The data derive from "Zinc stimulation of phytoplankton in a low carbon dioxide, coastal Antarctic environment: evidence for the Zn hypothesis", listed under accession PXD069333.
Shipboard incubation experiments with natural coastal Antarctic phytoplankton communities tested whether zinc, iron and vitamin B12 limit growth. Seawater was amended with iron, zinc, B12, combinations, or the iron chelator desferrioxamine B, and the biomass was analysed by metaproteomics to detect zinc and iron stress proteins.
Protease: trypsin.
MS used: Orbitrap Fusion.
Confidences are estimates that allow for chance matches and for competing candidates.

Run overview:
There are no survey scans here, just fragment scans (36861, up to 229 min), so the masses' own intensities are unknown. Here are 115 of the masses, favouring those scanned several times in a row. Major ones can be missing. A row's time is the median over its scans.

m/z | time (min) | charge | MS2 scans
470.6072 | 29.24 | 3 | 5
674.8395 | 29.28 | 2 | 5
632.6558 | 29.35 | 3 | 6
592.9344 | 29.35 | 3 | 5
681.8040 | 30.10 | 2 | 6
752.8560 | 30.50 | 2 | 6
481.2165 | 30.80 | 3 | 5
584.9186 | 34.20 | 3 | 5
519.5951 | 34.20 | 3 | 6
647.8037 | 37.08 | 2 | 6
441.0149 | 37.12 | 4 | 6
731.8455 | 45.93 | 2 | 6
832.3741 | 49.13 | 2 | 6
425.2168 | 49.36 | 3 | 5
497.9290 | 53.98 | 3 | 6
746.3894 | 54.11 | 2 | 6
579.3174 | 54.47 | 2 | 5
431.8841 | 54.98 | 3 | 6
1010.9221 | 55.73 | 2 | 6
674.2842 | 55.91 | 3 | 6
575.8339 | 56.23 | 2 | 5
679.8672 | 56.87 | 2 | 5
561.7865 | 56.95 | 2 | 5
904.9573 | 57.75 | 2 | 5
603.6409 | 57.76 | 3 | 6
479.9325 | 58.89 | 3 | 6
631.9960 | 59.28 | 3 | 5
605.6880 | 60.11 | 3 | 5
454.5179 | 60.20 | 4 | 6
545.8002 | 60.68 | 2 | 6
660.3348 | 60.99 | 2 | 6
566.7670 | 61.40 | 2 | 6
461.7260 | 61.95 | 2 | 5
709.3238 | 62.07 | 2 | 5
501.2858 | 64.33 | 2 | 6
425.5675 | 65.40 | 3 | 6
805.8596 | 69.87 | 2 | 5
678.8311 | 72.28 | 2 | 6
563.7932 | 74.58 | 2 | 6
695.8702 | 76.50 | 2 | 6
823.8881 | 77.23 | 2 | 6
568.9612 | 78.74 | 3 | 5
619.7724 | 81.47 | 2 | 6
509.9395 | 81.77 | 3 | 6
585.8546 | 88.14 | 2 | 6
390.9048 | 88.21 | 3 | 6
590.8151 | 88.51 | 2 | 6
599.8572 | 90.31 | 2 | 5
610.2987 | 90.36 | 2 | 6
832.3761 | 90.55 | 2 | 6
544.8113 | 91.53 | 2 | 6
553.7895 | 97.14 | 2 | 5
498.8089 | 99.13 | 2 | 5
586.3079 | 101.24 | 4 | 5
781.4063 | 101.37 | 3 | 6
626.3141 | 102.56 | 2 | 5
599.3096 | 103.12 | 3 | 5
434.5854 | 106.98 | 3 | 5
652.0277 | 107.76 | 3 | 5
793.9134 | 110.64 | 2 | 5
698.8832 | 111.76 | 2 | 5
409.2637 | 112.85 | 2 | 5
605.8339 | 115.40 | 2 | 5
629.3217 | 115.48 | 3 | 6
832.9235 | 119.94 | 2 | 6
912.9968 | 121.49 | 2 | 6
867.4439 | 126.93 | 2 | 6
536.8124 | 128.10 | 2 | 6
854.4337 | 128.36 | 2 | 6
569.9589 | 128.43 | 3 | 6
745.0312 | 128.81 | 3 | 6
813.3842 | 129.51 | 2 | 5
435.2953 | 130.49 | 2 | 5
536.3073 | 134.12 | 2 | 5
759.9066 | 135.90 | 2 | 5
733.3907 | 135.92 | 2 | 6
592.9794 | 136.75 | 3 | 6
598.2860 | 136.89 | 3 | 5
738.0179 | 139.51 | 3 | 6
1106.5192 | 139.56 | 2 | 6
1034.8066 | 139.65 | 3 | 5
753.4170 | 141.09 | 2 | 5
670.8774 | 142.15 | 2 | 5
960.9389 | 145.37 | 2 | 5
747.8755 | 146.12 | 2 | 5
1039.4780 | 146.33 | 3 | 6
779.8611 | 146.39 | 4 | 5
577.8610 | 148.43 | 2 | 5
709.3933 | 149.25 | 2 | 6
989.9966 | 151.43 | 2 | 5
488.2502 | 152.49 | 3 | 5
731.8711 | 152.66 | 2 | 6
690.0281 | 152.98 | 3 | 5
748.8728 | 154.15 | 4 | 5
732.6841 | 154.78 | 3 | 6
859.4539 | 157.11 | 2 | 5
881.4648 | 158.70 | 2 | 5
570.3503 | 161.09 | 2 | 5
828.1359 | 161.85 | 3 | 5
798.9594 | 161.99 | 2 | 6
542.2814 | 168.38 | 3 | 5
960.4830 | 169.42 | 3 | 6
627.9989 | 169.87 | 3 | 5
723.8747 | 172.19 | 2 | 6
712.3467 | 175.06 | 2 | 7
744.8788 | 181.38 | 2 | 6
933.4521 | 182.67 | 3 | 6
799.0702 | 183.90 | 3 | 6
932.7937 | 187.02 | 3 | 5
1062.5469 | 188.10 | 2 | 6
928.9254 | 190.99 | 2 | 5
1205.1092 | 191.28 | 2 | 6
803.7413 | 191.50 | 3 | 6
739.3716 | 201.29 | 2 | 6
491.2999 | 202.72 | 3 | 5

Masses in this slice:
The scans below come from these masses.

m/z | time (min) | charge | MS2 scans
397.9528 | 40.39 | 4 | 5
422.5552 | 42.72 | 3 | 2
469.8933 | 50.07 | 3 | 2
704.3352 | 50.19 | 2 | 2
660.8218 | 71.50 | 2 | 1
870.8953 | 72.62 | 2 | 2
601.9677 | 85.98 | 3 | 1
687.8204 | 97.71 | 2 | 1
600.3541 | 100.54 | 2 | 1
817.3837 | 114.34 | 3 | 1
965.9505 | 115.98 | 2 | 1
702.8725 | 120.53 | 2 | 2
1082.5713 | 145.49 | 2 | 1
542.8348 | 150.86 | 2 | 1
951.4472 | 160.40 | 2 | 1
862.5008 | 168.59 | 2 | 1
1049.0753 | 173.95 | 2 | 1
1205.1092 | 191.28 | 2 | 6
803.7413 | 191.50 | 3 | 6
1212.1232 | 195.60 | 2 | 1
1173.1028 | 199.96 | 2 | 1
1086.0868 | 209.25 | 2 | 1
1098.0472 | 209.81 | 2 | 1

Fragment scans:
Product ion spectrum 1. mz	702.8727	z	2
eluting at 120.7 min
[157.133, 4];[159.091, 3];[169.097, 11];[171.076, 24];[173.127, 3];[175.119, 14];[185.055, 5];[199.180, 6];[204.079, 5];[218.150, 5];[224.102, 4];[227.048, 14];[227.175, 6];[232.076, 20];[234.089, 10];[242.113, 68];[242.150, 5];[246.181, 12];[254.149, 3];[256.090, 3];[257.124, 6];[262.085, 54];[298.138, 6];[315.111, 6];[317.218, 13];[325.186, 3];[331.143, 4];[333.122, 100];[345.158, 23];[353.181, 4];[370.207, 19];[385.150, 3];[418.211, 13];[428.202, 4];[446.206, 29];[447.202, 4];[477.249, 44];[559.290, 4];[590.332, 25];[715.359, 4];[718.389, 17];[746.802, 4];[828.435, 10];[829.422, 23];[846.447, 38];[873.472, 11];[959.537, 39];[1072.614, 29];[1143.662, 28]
Fragment matches: 246.181: y2 +VK, 317.218: y3 +A, 959.537: y8, 1072.614: y9 +L, 1143.662: y10 +A, 262.085: b2 +TC(cam), 333.122: b3 +A, 446.206: b4 +L, 315.111: b3-H2O, 234.089: a2, 418.211: a4, 204.079: int(C(cam)A-CO), 232.076: int(C(cam)A), 242.150: int(QI), 257.124: int(QQ), 345.158: int(C(cam)AL), 370.207: int(QQI)
Candidate sequences:
1. TC(cam)ALVQQIC(pam)AVK (confidence 0.35)

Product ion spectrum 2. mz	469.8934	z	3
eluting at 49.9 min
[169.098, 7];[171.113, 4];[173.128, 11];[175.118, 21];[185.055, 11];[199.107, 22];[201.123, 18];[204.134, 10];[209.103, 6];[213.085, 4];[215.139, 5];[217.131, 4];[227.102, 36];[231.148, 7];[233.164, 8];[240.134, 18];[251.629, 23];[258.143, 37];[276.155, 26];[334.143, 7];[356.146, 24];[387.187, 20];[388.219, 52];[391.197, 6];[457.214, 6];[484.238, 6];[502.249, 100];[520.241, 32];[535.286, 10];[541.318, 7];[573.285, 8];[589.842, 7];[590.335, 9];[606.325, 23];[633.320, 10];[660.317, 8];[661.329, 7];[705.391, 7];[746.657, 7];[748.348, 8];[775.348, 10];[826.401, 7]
Fragment matches: 276.155: y2 +EK, 502.249: y4 +PE, 251.629: y4^2+, 573.285: y5 +A, 660.317: y6 +S, 775.348: y7 +D, 391.197: b3 +KFD, 520.241: b4 +E, 633.320: b5 +I, 748.348: b6 +D, 258.143: y2-H2O, 387.187: y3-H2O, 484.238: y4-H2O, 169.098: int(AP), 199.107: int(PE-CO), 227.102: int(PE), 356.146: int(PEE)
Candidate sequences:
1. KFDEIDSAPEEK (confidence 0.99)

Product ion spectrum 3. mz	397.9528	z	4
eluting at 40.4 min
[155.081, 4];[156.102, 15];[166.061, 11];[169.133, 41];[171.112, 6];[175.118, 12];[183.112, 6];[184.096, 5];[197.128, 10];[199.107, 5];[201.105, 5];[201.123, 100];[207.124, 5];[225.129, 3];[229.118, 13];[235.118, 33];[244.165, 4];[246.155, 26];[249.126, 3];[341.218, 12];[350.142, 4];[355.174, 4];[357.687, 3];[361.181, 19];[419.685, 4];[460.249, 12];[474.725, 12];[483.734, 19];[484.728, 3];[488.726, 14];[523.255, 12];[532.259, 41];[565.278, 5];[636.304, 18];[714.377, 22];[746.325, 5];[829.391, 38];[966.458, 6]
Fragment matches: 244.165: y2 +PK, 341.218: y3 +P, 171.112: y3^2+, 714.377: y6 +GC(cam)R, 357.687: y6^2+, 829.391: y7 +N(deam), 966.458: y8 +H, 483.734: y8^2+, 532.259: y9^2+ +P, 355.174: y9^3+, 229.118: b2 +DI, 201.123: a2, 169.133: int(PV-CO), 197.128: int(PV), 199.107: int(TP), 207.124: int(PH-CO), 235.118: int(PH), 350.142: int(PHN(deam))
Candidate sequences:
1. DITPVPHN(deam)GC(cam)RPPK (confidence 0.99)

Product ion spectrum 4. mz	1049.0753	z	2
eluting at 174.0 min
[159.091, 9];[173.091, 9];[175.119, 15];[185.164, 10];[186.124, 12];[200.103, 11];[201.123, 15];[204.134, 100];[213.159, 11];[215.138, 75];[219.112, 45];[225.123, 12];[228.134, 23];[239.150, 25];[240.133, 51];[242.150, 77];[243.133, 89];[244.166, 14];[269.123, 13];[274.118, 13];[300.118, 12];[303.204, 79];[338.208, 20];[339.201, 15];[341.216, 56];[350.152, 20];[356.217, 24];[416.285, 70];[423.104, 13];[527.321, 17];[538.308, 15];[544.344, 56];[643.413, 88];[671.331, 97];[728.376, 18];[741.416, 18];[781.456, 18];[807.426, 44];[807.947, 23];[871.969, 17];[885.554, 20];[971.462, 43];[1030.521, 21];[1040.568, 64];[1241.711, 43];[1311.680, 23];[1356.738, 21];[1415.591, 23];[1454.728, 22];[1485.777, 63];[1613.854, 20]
Fragment matches: 204.134: y2 +GK, 303.204: y3 +V, 416.285: y4 +L, 544.344: y5 +Q, 643.413: y6 +V, 1241.711: y11, 1356.738: y12 +D, 1485.777: y13 +E, 1613.854: y14 +K, 243.133: b2 +EI, 356.217: b3 +L, 741.416: b6 +QKE, 971.462: b8 +DD, 671.331: b11^2+ +LQE, 1454.728: b12 +I, 186.124: y2-H2O, 527.321: y5-NH3, 225.123: b2-H2O, 338.208: b3-H2O, 215.138: a2, 1040.568: p-NH3^2+, 185.164: int(IV-CO), 213.159: int(IV), 228.134: int(VQ), 242.150: int(LQ), 341.216: int(IVQ)
Candidate sequences:
1. EILQKEDDLQEIVQLVGK (confidence 0.99)

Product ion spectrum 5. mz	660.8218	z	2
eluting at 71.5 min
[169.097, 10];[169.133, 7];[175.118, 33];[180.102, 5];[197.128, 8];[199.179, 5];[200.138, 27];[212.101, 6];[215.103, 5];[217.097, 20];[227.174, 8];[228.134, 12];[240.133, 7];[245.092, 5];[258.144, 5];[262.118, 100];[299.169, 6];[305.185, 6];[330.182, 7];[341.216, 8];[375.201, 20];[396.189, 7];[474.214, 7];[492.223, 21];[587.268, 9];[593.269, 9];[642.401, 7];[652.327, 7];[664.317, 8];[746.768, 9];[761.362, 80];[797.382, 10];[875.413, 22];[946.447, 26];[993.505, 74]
Fragment matches: 492.223: y4, 593.269: y5 +T, 664.317: y6 +A, 761.362: y7 +P, 875.413: y8 +N, 946.447: y9 +A, 262.118: b2 +FN, 375.201: b3 +I, 258.144: y2-NH3, 474.214: y4-H2O, 245.092: b2-NH3, 169.097: int(PA), 200.138: int(NI-CO), 212.101: int(NP), 228.134: int(NI), 299.169: int(NIA)
Candidate sequences:
1. FNIANPATGC(cam)QK (confidence 0.99)

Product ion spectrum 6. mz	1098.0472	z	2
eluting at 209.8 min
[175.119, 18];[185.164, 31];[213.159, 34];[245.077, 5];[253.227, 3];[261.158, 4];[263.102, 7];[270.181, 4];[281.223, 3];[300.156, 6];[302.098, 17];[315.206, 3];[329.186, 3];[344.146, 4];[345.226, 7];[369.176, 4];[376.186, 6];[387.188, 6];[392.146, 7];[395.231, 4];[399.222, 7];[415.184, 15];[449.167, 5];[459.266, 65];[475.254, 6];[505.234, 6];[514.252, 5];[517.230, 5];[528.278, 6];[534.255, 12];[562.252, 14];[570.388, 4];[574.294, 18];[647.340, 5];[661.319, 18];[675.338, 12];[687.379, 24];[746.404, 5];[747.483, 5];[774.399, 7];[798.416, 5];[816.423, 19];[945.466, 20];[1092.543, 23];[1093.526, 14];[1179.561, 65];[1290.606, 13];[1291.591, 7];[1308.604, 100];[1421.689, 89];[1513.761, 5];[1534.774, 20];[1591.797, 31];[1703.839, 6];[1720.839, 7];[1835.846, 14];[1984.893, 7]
Fragment matches: 175.119: y1 +R, 345.226: y3 +GL, 459.266: y4 +N, 574.294: y5 +D, 687.379: y6 +L, 816.423: y7 +E, 945.466: y8 +E, 1092.543: y9 +F, 1179.561: y10 +S, 1308.604: y11 +E, 1421.689: y12 +I, 1534.774: y13 +L, 1591.797: y14 +G, 1720.839: y15 +E, 1835.846: y16 +D, 213.159: b2 +VL, 475.254: b4 +FD, 661.319: b6 +EG, 774.399: b7 +L, 798.416: y7-H2O, 1290.606: y11-H2O, 1291.591: y11-NH3, 185.164: a2, 746.404: a7, 245.077: int(DE), 261.158: int(LF), 263.102: int(FD), 300.156: int(EGL), 302.098: int(DEG), 376.186: int(LFD), 392.146: int(FDE), 415.184: int(DEGL), 449.167: int(FDEG)
Candidate sequences:
1. VLFDEGLIESFEELDNGLR (confidence 0.75)

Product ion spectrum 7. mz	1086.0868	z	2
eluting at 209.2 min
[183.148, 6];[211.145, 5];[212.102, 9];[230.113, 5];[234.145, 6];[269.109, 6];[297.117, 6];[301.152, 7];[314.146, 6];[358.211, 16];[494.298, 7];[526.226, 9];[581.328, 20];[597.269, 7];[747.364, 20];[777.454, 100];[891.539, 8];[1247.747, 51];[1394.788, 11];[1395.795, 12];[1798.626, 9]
Fragment matches: 234.145: y2 +SK, 494.298: y4 +FL, 581.328: y5 +S, 777.454: y7 +PV, 1247.747: y11, 1394.788: y12 +F, 230.113: b3 +ATG, 301.152: b4 +A, 212.102: b3-H2O, 526.226: b6-NH3, 597.269: b7-NH3, 183.148: int(PL-CO), 211.145: int(PL), 314.146: int(AQN), 358.211: int(FPL), 1395.795: y12 M+1
Candidate sequences:
1. ATGAQNAYFPLFIPVSFLSK (confidence 0.90)

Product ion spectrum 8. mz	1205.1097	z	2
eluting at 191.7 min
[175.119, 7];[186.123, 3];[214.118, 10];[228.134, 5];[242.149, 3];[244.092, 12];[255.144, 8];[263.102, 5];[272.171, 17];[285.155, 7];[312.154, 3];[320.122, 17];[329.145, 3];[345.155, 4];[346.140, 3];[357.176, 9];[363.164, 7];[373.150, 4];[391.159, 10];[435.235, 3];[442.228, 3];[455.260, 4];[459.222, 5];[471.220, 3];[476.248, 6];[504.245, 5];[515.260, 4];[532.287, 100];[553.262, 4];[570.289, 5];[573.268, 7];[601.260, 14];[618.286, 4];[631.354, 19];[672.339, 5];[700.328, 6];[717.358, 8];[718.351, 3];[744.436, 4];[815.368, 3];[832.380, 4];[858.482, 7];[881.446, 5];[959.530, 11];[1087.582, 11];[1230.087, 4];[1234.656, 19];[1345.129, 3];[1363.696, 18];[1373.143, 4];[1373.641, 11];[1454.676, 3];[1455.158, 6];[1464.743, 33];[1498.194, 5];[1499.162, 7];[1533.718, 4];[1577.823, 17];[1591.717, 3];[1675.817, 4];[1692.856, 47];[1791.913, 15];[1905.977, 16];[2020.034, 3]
Fragment matches: 175.119: y1 +R, 272.171: y2 +P, 435.235: y3 +Y, 532.287: y4 +P, 631.354: y5 +V, 744.436: y6 +L, 858.482: y7 +N, 959.530: y8 +T, 1087.582: y9 +Q, 1234.656: y10 +F, 1363.696: y11 +E, 1464.743: y12 +T, 1577.823: y13 +I, 1692.856: y14 +D, 1791.913: y15 +V, 1905.977: y16 +N, 263.102: b2 +FD, 320.122: b3 +G, 391.159: b4 +A, 504.245: b5 +I, 618.286: b6 +N, 717.358: b7 +V, 832.380: b8 +D, 255.144: y2-NH3, 515.260: y4-NH3, 1675.817: y14-NH3, 373.150: b4-H2O, 601.260: b6-NH3, 700.328: b7-NH3, 1533.718: b14-H2O, 363.164: a4, 476.248: a5, 186.123: int(NV-CO), 214.118: int(NV), 228.134: int(IN), 242.149: int(GAI), 244.092: int(DGA), 329.145: int(NVD), 357.176: int(DGAI), 442.228: int(INVD)
Candidate sequences:
1. FDGAINVDITEFQTNLVPYPR (confidence 0.35)
2. FDGALNVDLTEFQTNLVPYPR (confidence 0.30)
3. FDGALNVDITEFQTNLVPYPR (confidence 0.30)

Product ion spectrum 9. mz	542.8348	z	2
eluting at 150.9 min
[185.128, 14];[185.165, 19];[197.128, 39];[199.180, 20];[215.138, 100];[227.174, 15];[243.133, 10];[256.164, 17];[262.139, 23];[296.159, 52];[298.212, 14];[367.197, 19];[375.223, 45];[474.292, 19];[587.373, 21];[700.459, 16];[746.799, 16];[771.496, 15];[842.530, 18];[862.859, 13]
Fragment matches: 262.139: y2 +DK, 375.223: y3 +L, 474.292: y4 +V, 587.373: y5 +L, 700.459: y6 +L, 771.496: y7 +A, 842.530: y8 +A, 243.133: b2 +EI, 296.159: b3-H2O, 367.197: b4-H2O, 215.138: a2, 185.128: int(IA), 199.180: int(LL-CO), 227.174: int(LL), 256.164: int(IAA), 298.212: int(ALL)
Candidate sequences:
1. EIAALLVLDK (confidence 0.99)

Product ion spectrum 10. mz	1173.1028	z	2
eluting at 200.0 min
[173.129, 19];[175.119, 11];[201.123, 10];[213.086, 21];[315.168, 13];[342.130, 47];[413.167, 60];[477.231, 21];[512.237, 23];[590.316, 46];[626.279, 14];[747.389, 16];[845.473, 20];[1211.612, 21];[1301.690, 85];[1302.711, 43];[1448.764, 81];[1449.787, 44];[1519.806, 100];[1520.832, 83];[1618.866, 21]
Fragment matches: 477.231: y5, 590.316: y6 +L, 845.473: y9 +AAI, 1301.690: y14, 1448.764: y15 +F, 1519.806: y16 +A, 1618.866: y17 +V, 201.123: b2 +SI, 315.168: b3 +N, 173.129: a2, 213.086: int(PD), 342.130: int(PDE), 413.167: int(PDEA), 512.237: int(PDEAV)
Candidate sequences:
1. SINPDEAVAFGATVQAAILSGADK (confidence 0.90)

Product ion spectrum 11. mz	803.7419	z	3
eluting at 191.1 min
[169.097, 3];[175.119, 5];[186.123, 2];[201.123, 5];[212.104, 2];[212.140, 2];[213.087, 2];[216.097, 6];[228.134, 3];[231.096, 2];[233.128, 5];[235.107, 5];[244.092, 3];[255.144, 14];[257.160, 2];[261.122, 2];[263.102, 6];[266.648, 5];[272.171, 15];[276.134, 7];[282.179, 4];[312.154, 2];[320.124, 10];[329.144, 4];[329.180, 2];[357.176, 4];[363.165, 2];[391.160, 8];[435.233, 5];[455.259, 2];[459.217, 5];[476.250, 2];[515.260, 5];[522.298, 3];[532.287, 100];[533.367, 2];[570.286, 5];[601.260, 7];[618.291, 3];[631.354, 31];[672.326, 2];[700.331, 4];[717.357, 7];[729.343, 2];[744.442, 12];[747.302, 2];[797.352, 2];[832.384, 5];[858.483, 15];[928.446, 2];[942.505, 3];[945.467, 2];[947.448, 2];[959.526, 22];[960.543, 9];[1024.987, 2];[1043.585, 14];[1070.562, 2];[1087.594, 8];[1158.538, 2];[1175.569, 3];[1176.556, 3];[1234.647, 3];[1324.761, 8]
Fragment matches: 175.119: y1 +R, 272.171: y2 +P, 435.233: y3 +Y, 532.287: y4 +P, 266.648: y4^2+, 631.354: y5 +V, 744.442: y6 +L, 858.483: y7 +N, 959.526: y8 +T, 1087.594: y9 +Q, 1234.647: y10 +F, 263.102: b2 +FD, 320.124: b3 +G, 391.160: b4 +A, 618.291: b6 +IN, 717.357: b7 +V, 832.384: b8 +D, 945.467: b9 +I, 255.144: y2-NH3, 515.260: y4-NH3, 942.505: y8-NH3, 1070.562: y9-NH3, 601.260: b6-NH3, 700.331: b7-NH3, 928.446: b9-NH3, 1158.538: b11-NH3, 235.107: a2, 363.165: a4, 213.087: int(TE-H2O), 216.097: int(TN), 228.134: int(IN), 231.096: int(TE), 233.128: int(PY-CO), 244.092: int(DGA), 261.122: int(PY), 276.134: int(FQ), 329.144: int(NVD), 329.180: int(TNL), 357.176: int(DGAI)
Candidate sequences:
1. FDGAINVDITEFQTNLVPYPR (confidence 0.35)
2. FDGALNVDLTEFQTNLVPYPR (confidence 0.30)
3. FDGALNVDITEFQTNLVPYPR (confidence 0.30)

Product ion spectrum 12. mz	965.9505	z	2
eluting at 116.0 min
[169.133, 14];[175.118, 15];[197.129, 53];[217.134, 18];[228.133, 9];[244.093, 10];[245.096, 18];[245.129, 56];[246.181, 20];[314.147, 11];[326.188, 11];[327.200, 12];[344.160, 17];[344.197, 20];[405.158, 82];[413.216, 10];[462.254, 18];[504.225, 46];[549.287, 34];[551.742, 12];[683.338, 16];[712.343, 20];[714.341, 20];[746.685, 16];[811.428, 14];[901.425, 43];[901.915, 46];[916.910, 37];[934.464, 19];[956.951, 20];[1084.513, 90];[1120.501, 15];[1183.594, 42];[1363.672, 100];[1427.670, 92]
Fragment matches: 246.181: y2 +VK, 462.254: y4 +SE, 549.287: y5 +S, 712.343: y6 +Y, 811.428: y7 +V, 1084.513: y10 +GSE, 1183.594: y11 +V, 1427.670: y13 +PM(ox), 714.341: y13^2+, 197.129: b2 +VP, 344.197: b3 +F, 504.225: b4 +C(cam), 1120.501: b10, 1363.672: y13-CH4SO, 326.188: b3-H2O, 169.133: a2, 956.951: p-H2O^2+, 217.134: int(PF-CO), 245.096: int(PM(ox)), 245.129: int(PF), 405.158: int(PFC(cam))
Candidate sequences:
1. VPFC(cam)PM(ox)VGSEVYSSEVK (confidence 0.99)

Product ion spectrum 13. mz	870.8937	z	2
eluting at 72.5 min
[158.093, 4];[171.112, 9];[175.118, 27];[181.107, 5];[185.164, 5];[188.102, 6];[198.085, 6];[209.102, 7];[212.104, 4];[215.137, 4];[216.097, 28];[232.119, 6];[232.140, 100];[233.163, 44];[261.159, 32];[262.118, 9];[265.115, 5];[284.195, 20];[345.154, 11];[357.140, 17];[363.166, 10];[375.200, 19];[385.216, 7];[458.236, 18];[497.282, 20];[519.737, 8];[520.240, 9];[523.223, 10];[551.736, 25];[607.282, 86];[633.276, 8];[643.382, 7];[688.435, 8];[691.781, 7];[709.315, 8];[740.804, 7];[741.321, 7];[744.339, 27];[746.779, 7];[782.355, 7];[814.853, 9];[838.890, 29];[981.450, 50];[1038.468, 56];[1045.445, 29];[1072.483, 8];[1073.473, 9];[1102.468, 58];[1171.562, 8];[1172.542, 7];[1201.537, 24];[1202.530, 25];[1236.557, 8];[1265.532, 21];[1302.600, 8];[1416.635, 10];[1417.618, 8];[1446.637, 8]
Fragment matches: 175.118: y1 +R, 232.140: y2 +G, 607.282: y5 +PYD, 744.339: y6 +H, 1045.445: y9 +PGM(ox), 523.223: y9^2+, 1102.468: y10 +G, 551.736: y10^2+, 1265.532: y11 +Y, 633.276: y11^2+, 740.804: y13^2+ +NT, 261.159: b2 +IF, 375.200: b3 +N, 158.093: y1-NH3, 981.450: y9-CH4SO, 1038.468: y10-CH4SO, 519.737: y10-CH4SO^2+, 1201.537: y11-CH4SO, 458.236: b4-H2O, 233.163: a2, 838.890: p-CH4SO^2+, 188.102: int(NT-CO), 198.085: int(NT-H2O), 212.104: int(GPG), 216.097: int(NT), 262.118: int(FN), 265.115: int(TY), 345.154: int(FNT-H2O), 363.166: int(FNT), 520.240: y10-CH4SO^2+ M+1, 1202.530: y11-CH4SO M+1
Candidate sequences:
1. IFNTYGPGM(ox)HPYDGR (confidence 0.98)

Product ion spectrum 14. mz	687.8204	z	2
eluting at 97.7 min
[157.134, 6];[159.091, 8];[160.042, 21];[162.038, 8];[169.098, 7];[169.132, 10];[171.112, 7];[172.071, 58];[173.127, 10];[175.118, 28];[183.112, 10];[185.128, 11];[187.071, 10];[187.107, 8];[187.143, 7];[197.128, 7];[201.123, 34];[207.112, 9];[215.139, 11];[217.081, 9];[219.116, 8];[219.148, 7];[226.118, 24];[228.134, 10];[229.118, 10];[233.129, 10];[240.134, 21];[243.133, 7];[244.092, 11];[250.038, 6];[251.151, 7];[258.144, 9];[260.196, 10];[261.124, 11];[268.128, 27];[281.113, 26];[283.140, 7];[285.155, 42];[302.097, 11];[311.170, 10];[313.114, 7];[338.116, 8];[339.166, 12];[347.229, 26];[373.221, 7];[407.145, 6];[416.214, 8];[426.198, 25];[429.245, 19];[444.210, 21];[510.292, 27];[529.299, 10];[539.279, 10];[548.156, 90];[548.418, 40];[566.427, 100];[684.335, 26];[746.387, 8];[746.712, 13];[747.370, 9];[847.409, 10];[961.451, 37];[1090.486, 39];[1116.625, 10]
Fragment matches: 260.196: y2 +LK, 347.229: y3 +S, 510.292: y4 +Y, 684.335: y5 +C(pam), 847.409: y6 +Y, 961.451: y7 +N, 1090.486: y8 +E, 172.071: b2 +NG, 285.155: b3 +L, 268.128: b3-NH3
Candidate sequences:
1. NGLENYC(pam)YSLK (confidence 0.90)

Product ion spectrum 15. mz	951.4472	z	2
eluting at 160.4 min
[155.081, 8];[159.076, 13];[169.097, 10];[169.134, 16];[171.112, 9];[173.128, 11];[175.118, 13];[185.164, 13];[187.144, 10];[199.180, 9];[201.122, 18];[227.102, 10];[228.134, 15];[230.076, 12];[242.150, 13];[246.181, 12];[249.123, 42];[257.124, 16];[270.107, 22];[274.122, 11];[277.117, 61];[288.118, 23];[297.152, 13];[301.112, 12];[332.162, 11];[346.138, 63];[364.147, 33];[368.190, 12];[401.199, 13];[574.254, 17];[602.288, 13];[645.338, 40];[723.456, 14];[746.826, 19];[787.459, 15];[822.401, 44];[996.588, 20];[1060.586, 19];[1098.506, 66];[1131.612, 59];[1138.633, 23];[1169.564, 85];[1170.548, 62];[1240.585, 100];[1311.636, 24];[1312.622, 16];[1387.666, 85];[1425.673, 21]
Fragment matches: 246.181: y2 +VK, 822.401: y7, 1098.506: y9 +FE, 1169.564: y10 +A, 1240.585: y11 +A, 1311.636: y12 +A, 1425.673: y13 +N, 277.117: b2 +FE, 364.147: b3 +S, 346.138: b3-H2O, 574.254: b5-NH3, 249.123: a2, 173.128: int(SL-CO), 201.122: int(SL), 228.134: int(LN), 257.124: int(NAA), 274.122: int(C(cam)L)
Candidate sequences:
1. FESLNAAAFESC(cam)LDTVK (confidence 0.99)

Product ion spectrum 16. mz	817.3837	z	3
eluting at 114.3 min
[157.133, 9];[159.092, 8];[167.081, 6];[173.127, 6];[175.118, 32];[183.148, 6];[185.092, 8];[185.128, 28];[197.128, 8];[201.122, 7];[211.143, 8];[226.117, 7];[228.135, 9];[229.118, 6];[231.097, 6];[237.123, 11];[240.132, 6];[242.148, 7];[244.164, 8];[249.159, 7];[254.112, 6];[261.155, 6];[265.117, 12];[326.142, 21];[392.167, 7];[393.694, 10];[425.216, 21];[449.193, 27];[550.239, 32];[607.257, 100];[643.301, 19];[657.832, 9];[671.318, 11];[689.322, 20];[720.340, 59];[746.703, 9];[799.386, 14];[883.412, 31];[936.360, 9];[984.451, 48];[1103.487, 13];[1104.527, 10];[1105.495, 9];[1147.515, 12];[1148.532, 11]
Fragment matches: 175.118: y1 +R, 392.167: y3 +GC(cam), 449.193: y4 +G, 550.239: y5 +T, 607.257: y6 +G, 720.340: y7 +L, 883.412: y8 +Y, 984.451: y9 +T, 1147.515: y10 +Y, 326.142: b3 +TSH, 425.216: b4 +V, 689.322: b6 +YT, 393.694: b7^2+ +P, 671.318: b6-H2O, 643.301: b12-H2O^2+, 183.148: int(PI-CO), 201.122: int(ID-CO), 211.143: int(PI), 229.118: int(ID), 237.123: int(YT-CO), 265.117: int(YT)
Candidate sequences:
1. TSHVYTPIDSTTYTYLGTGGC(cam)R (confidence 0.99)

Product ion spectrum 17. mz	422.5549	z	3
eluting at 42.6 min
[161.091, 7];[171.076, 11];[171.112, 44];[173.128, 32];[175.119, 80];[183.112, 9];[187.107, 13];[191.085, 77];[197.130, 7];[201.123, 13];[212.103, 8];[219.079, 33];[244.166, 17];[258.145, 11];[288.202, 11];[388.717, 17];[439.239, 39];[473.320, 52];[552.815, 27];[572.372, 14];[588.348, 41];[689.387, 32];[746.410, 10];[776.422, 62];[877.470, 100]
Fragment matches: 175.119: y1 +R, 473.320: y4 +GLK, 588.348: y5 +D, 689.387: y6 +T, 776.422: y7 +S, 388.717: y7^2+, 877.470: y8 +T, 439.239: y8^2+, 171.112: b2 +AV, 258.145: b3 +S, 187.107: int(VS), 191.085: int(SM-CO), 219.079: int(SM)
Candidate sequences:
1. AVSMTSTDGLKR (confidence 0.99)

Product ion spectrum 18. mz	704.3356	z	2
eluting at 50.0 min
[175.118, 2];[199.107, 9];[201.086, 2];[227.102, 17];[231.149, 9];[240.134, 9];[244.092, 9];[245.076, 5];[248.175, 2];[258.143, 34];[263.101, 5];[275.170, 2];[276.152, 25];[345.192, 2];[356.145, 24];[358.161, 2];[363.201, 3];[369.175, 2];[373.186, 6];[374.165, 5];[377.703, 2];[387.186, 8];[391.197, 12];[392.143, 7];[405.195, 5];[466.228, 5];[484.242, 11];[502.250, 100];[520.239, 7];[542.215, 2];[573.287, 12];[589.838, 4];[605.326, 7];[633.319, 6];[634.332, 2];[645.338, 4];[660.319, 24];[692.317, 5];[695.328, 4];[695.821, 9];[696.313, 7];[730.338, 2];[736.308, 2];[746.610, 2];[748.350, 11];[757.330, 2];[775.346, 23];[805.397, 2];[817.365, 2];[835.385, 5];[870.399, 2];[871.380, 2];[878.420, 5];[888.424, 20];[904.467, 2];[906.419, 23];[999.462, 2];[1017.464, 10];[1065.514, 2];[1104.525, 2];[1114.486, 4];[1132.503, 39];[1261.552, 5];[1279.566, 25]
The same neutral mass as scan 2, at another charge and at about the same time. Recurring here: that scan's b4, b5, b6, y2, y4, y5, y6 and y7.
Fragment matches: 276.152: y2 +EK, 405.195: y3 +E, 502.250: y4 +P, 573.287: y5 +A, 660.319: y6 +S, 775.346: y7 +D, 888.424: y8 +I, 1017.464: y9 +E, 1279.566: y11 +FD, 391.197: b3 +KFD, 520.239: b4 +E, 633.319: b5 +I, 748.350: b6 +D, 835.385: b7 +S, 906.419: b8 +A, 1132.503: b10 +PE, 1261.552: b11 +E, 258.143: y2-H2O, 387.186: y3-H2O, 484.242: y4-H2O, 757.330: y7-H2O, 999.462: y9-H2O, 373.186: b3-H2O, 730.338: b6-H2O, 817.365: b7-H2O, 248.175: a2, 363.201: a3, 605.326: a5, 878.420: a8, 1104.525: a10, 695.328: p-H2O^2+, 695.821: p-NH3^2+, 199.107: int(PE-CO), 227.102: int(PE), 245.076: int(DE), 263.101: int(FD), 356.145: int(PEE), 358.161: int(DEI), 392.143: int(FDE)
Candidate sequences:
1. KFDEIDSAPEEK (confidence 0.99)

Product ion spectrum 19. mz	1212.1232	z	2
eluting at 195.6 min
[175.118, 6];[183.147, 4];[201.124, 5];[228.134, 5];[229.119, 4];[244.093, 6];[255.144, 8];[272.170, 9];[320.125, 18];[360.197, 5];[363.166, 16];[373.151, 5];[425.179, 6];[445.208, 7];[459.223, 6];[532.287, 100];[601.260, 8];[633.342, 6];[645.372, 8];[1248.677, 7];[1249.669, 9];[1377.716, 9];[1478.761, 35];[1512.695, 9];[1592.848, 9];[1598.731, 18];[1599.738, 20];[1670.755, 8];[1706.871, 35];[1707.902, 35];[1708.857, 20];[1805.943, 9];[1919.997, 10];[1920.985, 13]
Fragment matches: none made
Candidate sequences: no peptide assigned

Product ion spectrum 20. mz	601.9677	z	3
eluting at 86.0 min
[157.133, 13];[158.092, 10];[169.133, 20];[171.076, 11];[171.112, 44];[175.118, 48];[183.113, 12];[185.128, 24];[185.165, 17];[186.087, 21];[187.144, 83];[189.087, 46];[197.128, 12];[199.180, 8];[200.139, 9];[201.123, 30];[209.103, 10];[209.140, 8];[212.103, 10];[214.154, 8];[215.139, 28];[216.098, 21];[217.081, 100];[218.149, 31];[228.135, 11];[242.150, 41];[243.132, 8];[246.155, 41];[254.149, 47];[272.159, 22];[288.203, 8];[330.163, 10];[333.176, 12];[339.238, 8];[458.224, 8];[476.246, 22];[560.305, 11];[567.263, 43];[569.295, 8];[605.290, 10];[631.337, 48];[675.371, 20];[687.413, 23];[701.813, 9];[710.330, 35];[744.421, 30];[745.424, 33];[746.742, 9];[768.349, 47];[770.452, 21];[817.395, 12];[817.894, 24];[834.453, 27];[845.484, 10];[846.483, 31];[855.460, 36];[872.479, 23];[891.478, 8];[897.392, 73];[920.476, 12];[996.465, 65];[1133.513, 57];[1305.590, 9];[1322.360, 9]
Fragment matches: none made
Candidate sequences: no peptide assigned

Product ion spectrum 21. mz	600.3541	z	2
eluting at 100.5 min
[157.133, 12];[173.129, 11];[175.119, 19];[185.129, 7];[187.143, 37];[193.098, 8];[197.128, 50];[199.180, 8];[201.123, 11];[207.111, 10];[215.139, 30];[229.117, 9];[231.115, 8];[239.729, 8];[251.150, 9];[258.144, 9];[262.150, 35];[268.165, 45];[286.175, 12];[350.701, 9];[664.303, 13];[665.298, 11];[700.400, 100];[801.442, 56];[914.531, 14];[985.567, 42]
Fragment matches: 175.119: y1 +R, 262.150: y2 +S, 700.400: y6, 350.701: y6^2+, 801.442: y7 +T, 914.531: y8 +L, 985.567: y9 +A, 215.139: b2 +LT, 286.175: b3 +A, 197.128: b2-H2O, 268.165: b3-H2O, 187.143: a2, 157.133: int(AL-CO), 173.129: int(IS-CO), 185.129: int(AL), 201.123: int(IS), 229.117: int(EV)
Candidate sequences:
1. LTALTPEVISR (confidence 0.99)

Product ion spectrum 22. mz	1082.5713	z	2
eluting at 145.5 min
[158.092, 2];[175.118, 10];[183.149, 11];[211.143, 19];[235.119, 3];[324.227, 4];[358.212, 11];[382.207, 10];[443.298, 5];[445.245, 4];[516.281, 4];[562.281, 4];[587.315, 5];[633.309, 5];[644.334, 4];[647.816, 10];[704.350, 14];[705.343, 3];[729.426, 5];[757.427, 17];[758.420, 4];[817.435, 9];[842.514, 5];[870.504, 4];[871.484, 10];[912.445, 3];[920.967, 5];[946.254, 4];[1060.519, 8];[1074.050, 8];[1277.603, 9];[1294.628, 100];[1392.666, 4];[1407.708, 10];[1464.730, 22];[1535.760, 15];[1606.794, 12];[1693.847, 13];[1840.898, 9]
Fragment matches: 175.118: y1 +R, 562.281: y4 +QVC(cam), 633.309: y5 +A, 704.350: y6 +A, 817.435: y7 +I, 1060.519: y9 +NE, 1294.628: y11 +PH, 647.816: y11^2+, 1407.708: y12 +L, 1464.730: y13 +G, 1535.760: y14 +A, 1606.794: y15 +A, 1693.847: y16 +S, 1840.898: y17 +F, 920.967: y17^2+, 211.143: b2 +LP, 324.227: b3 +L, 757.427: b8, 870.504: b9 +L, 158.092: y1-NH3, 1277.603: y11-NH3, 912.445: y17-NH3^2+, 183.149: a2, 729.426: a8, 842.514: a9, 1074.050: p-NH3^2+, 235.119: int(PH), 358.212: int(PLF), 445.245: int(PLFS), 516.281: int(PLFSA), 587.315: int(PLFSAA)
Candidate sequences:
1. LPLFSAAGLPHNEIAAQVC(cam)R (confidence 0.99)

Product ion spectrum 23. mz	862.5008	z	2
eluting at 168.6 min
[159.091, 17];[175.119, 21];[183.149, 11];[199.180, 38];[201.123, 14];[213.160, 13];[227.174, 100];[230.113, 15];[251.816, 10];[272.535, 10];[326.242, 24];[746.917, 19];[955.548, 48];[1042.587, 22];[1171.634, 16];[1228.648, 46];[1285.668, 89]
Fragment matches: 175.119: y1 +R, 955.548: y9, 1042.587: y10 +S, 1171.634: y11 +E, 1228.648: y12 +G, 1285.668: y13 +G, 227.174: b2 +LL, 326.242: b3 +V, 199.180: a2, 213.160: int(LV)
Candidate sequences:
1. LLVLGGESPEAIIVASR (confidence 0.99)

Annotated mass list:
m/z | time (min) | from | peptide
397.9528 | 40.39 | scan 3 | DITPVPHN(deam)GC(cam)RPPK
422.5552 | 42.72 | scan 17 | AVSMTSTDGLKR
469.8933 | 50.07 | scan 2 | KFDEIDSAPEEK
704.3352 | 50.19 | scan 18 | KFDEIDSAPEEK
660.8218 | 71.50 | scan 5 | FNIANPATGC(cam)QK
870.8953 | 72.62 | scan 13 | IFNTYGPGM(ox)HPYDGR
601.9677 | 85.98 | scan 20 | not assigned
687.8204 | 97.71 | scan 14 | NGLENYC(pam)YSLK
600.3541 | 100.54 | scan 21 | LTALTPEVISR
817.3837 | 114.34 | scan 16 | TSHVYTPIDSTTYTYLGTGGC(cam)R
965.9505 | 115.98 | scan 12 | VPFC(cam)PM(ox)VGSEVYSSEVK
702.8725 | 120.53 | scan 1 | TC(cam)ALVQQIC(pam)AVK (only a guess)
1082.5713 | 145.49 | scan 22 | LPLFSAAGLPHNEIAAQVC(cam)R
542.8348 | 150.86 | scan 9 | EIAALLVLDK
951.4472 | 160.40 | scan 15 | FESLNAAAFESC(cam)LDTVK
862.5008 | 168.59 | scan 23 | LLVLGGESPEAIIVASR
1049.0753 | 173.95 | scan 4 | EILQKEDDLQEIVQLVGK
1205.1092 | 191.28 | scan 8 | FDGAINVDITEFQTNLVPYPR (I or L uncertain)
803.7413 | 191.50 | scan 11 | FDGAINVDITEFQTNLVPYPR (I or L uncertain)
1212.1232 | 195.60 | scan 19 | not assigned
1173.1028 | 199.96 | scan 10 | SINPDEAVAFGATVQAAILSGADK
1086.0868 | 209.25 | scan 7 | ATGAQNAYFPLFIPVSFLSK
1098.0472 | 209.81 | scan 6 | VLFDEGLIESFEELDNGLR (uncertain)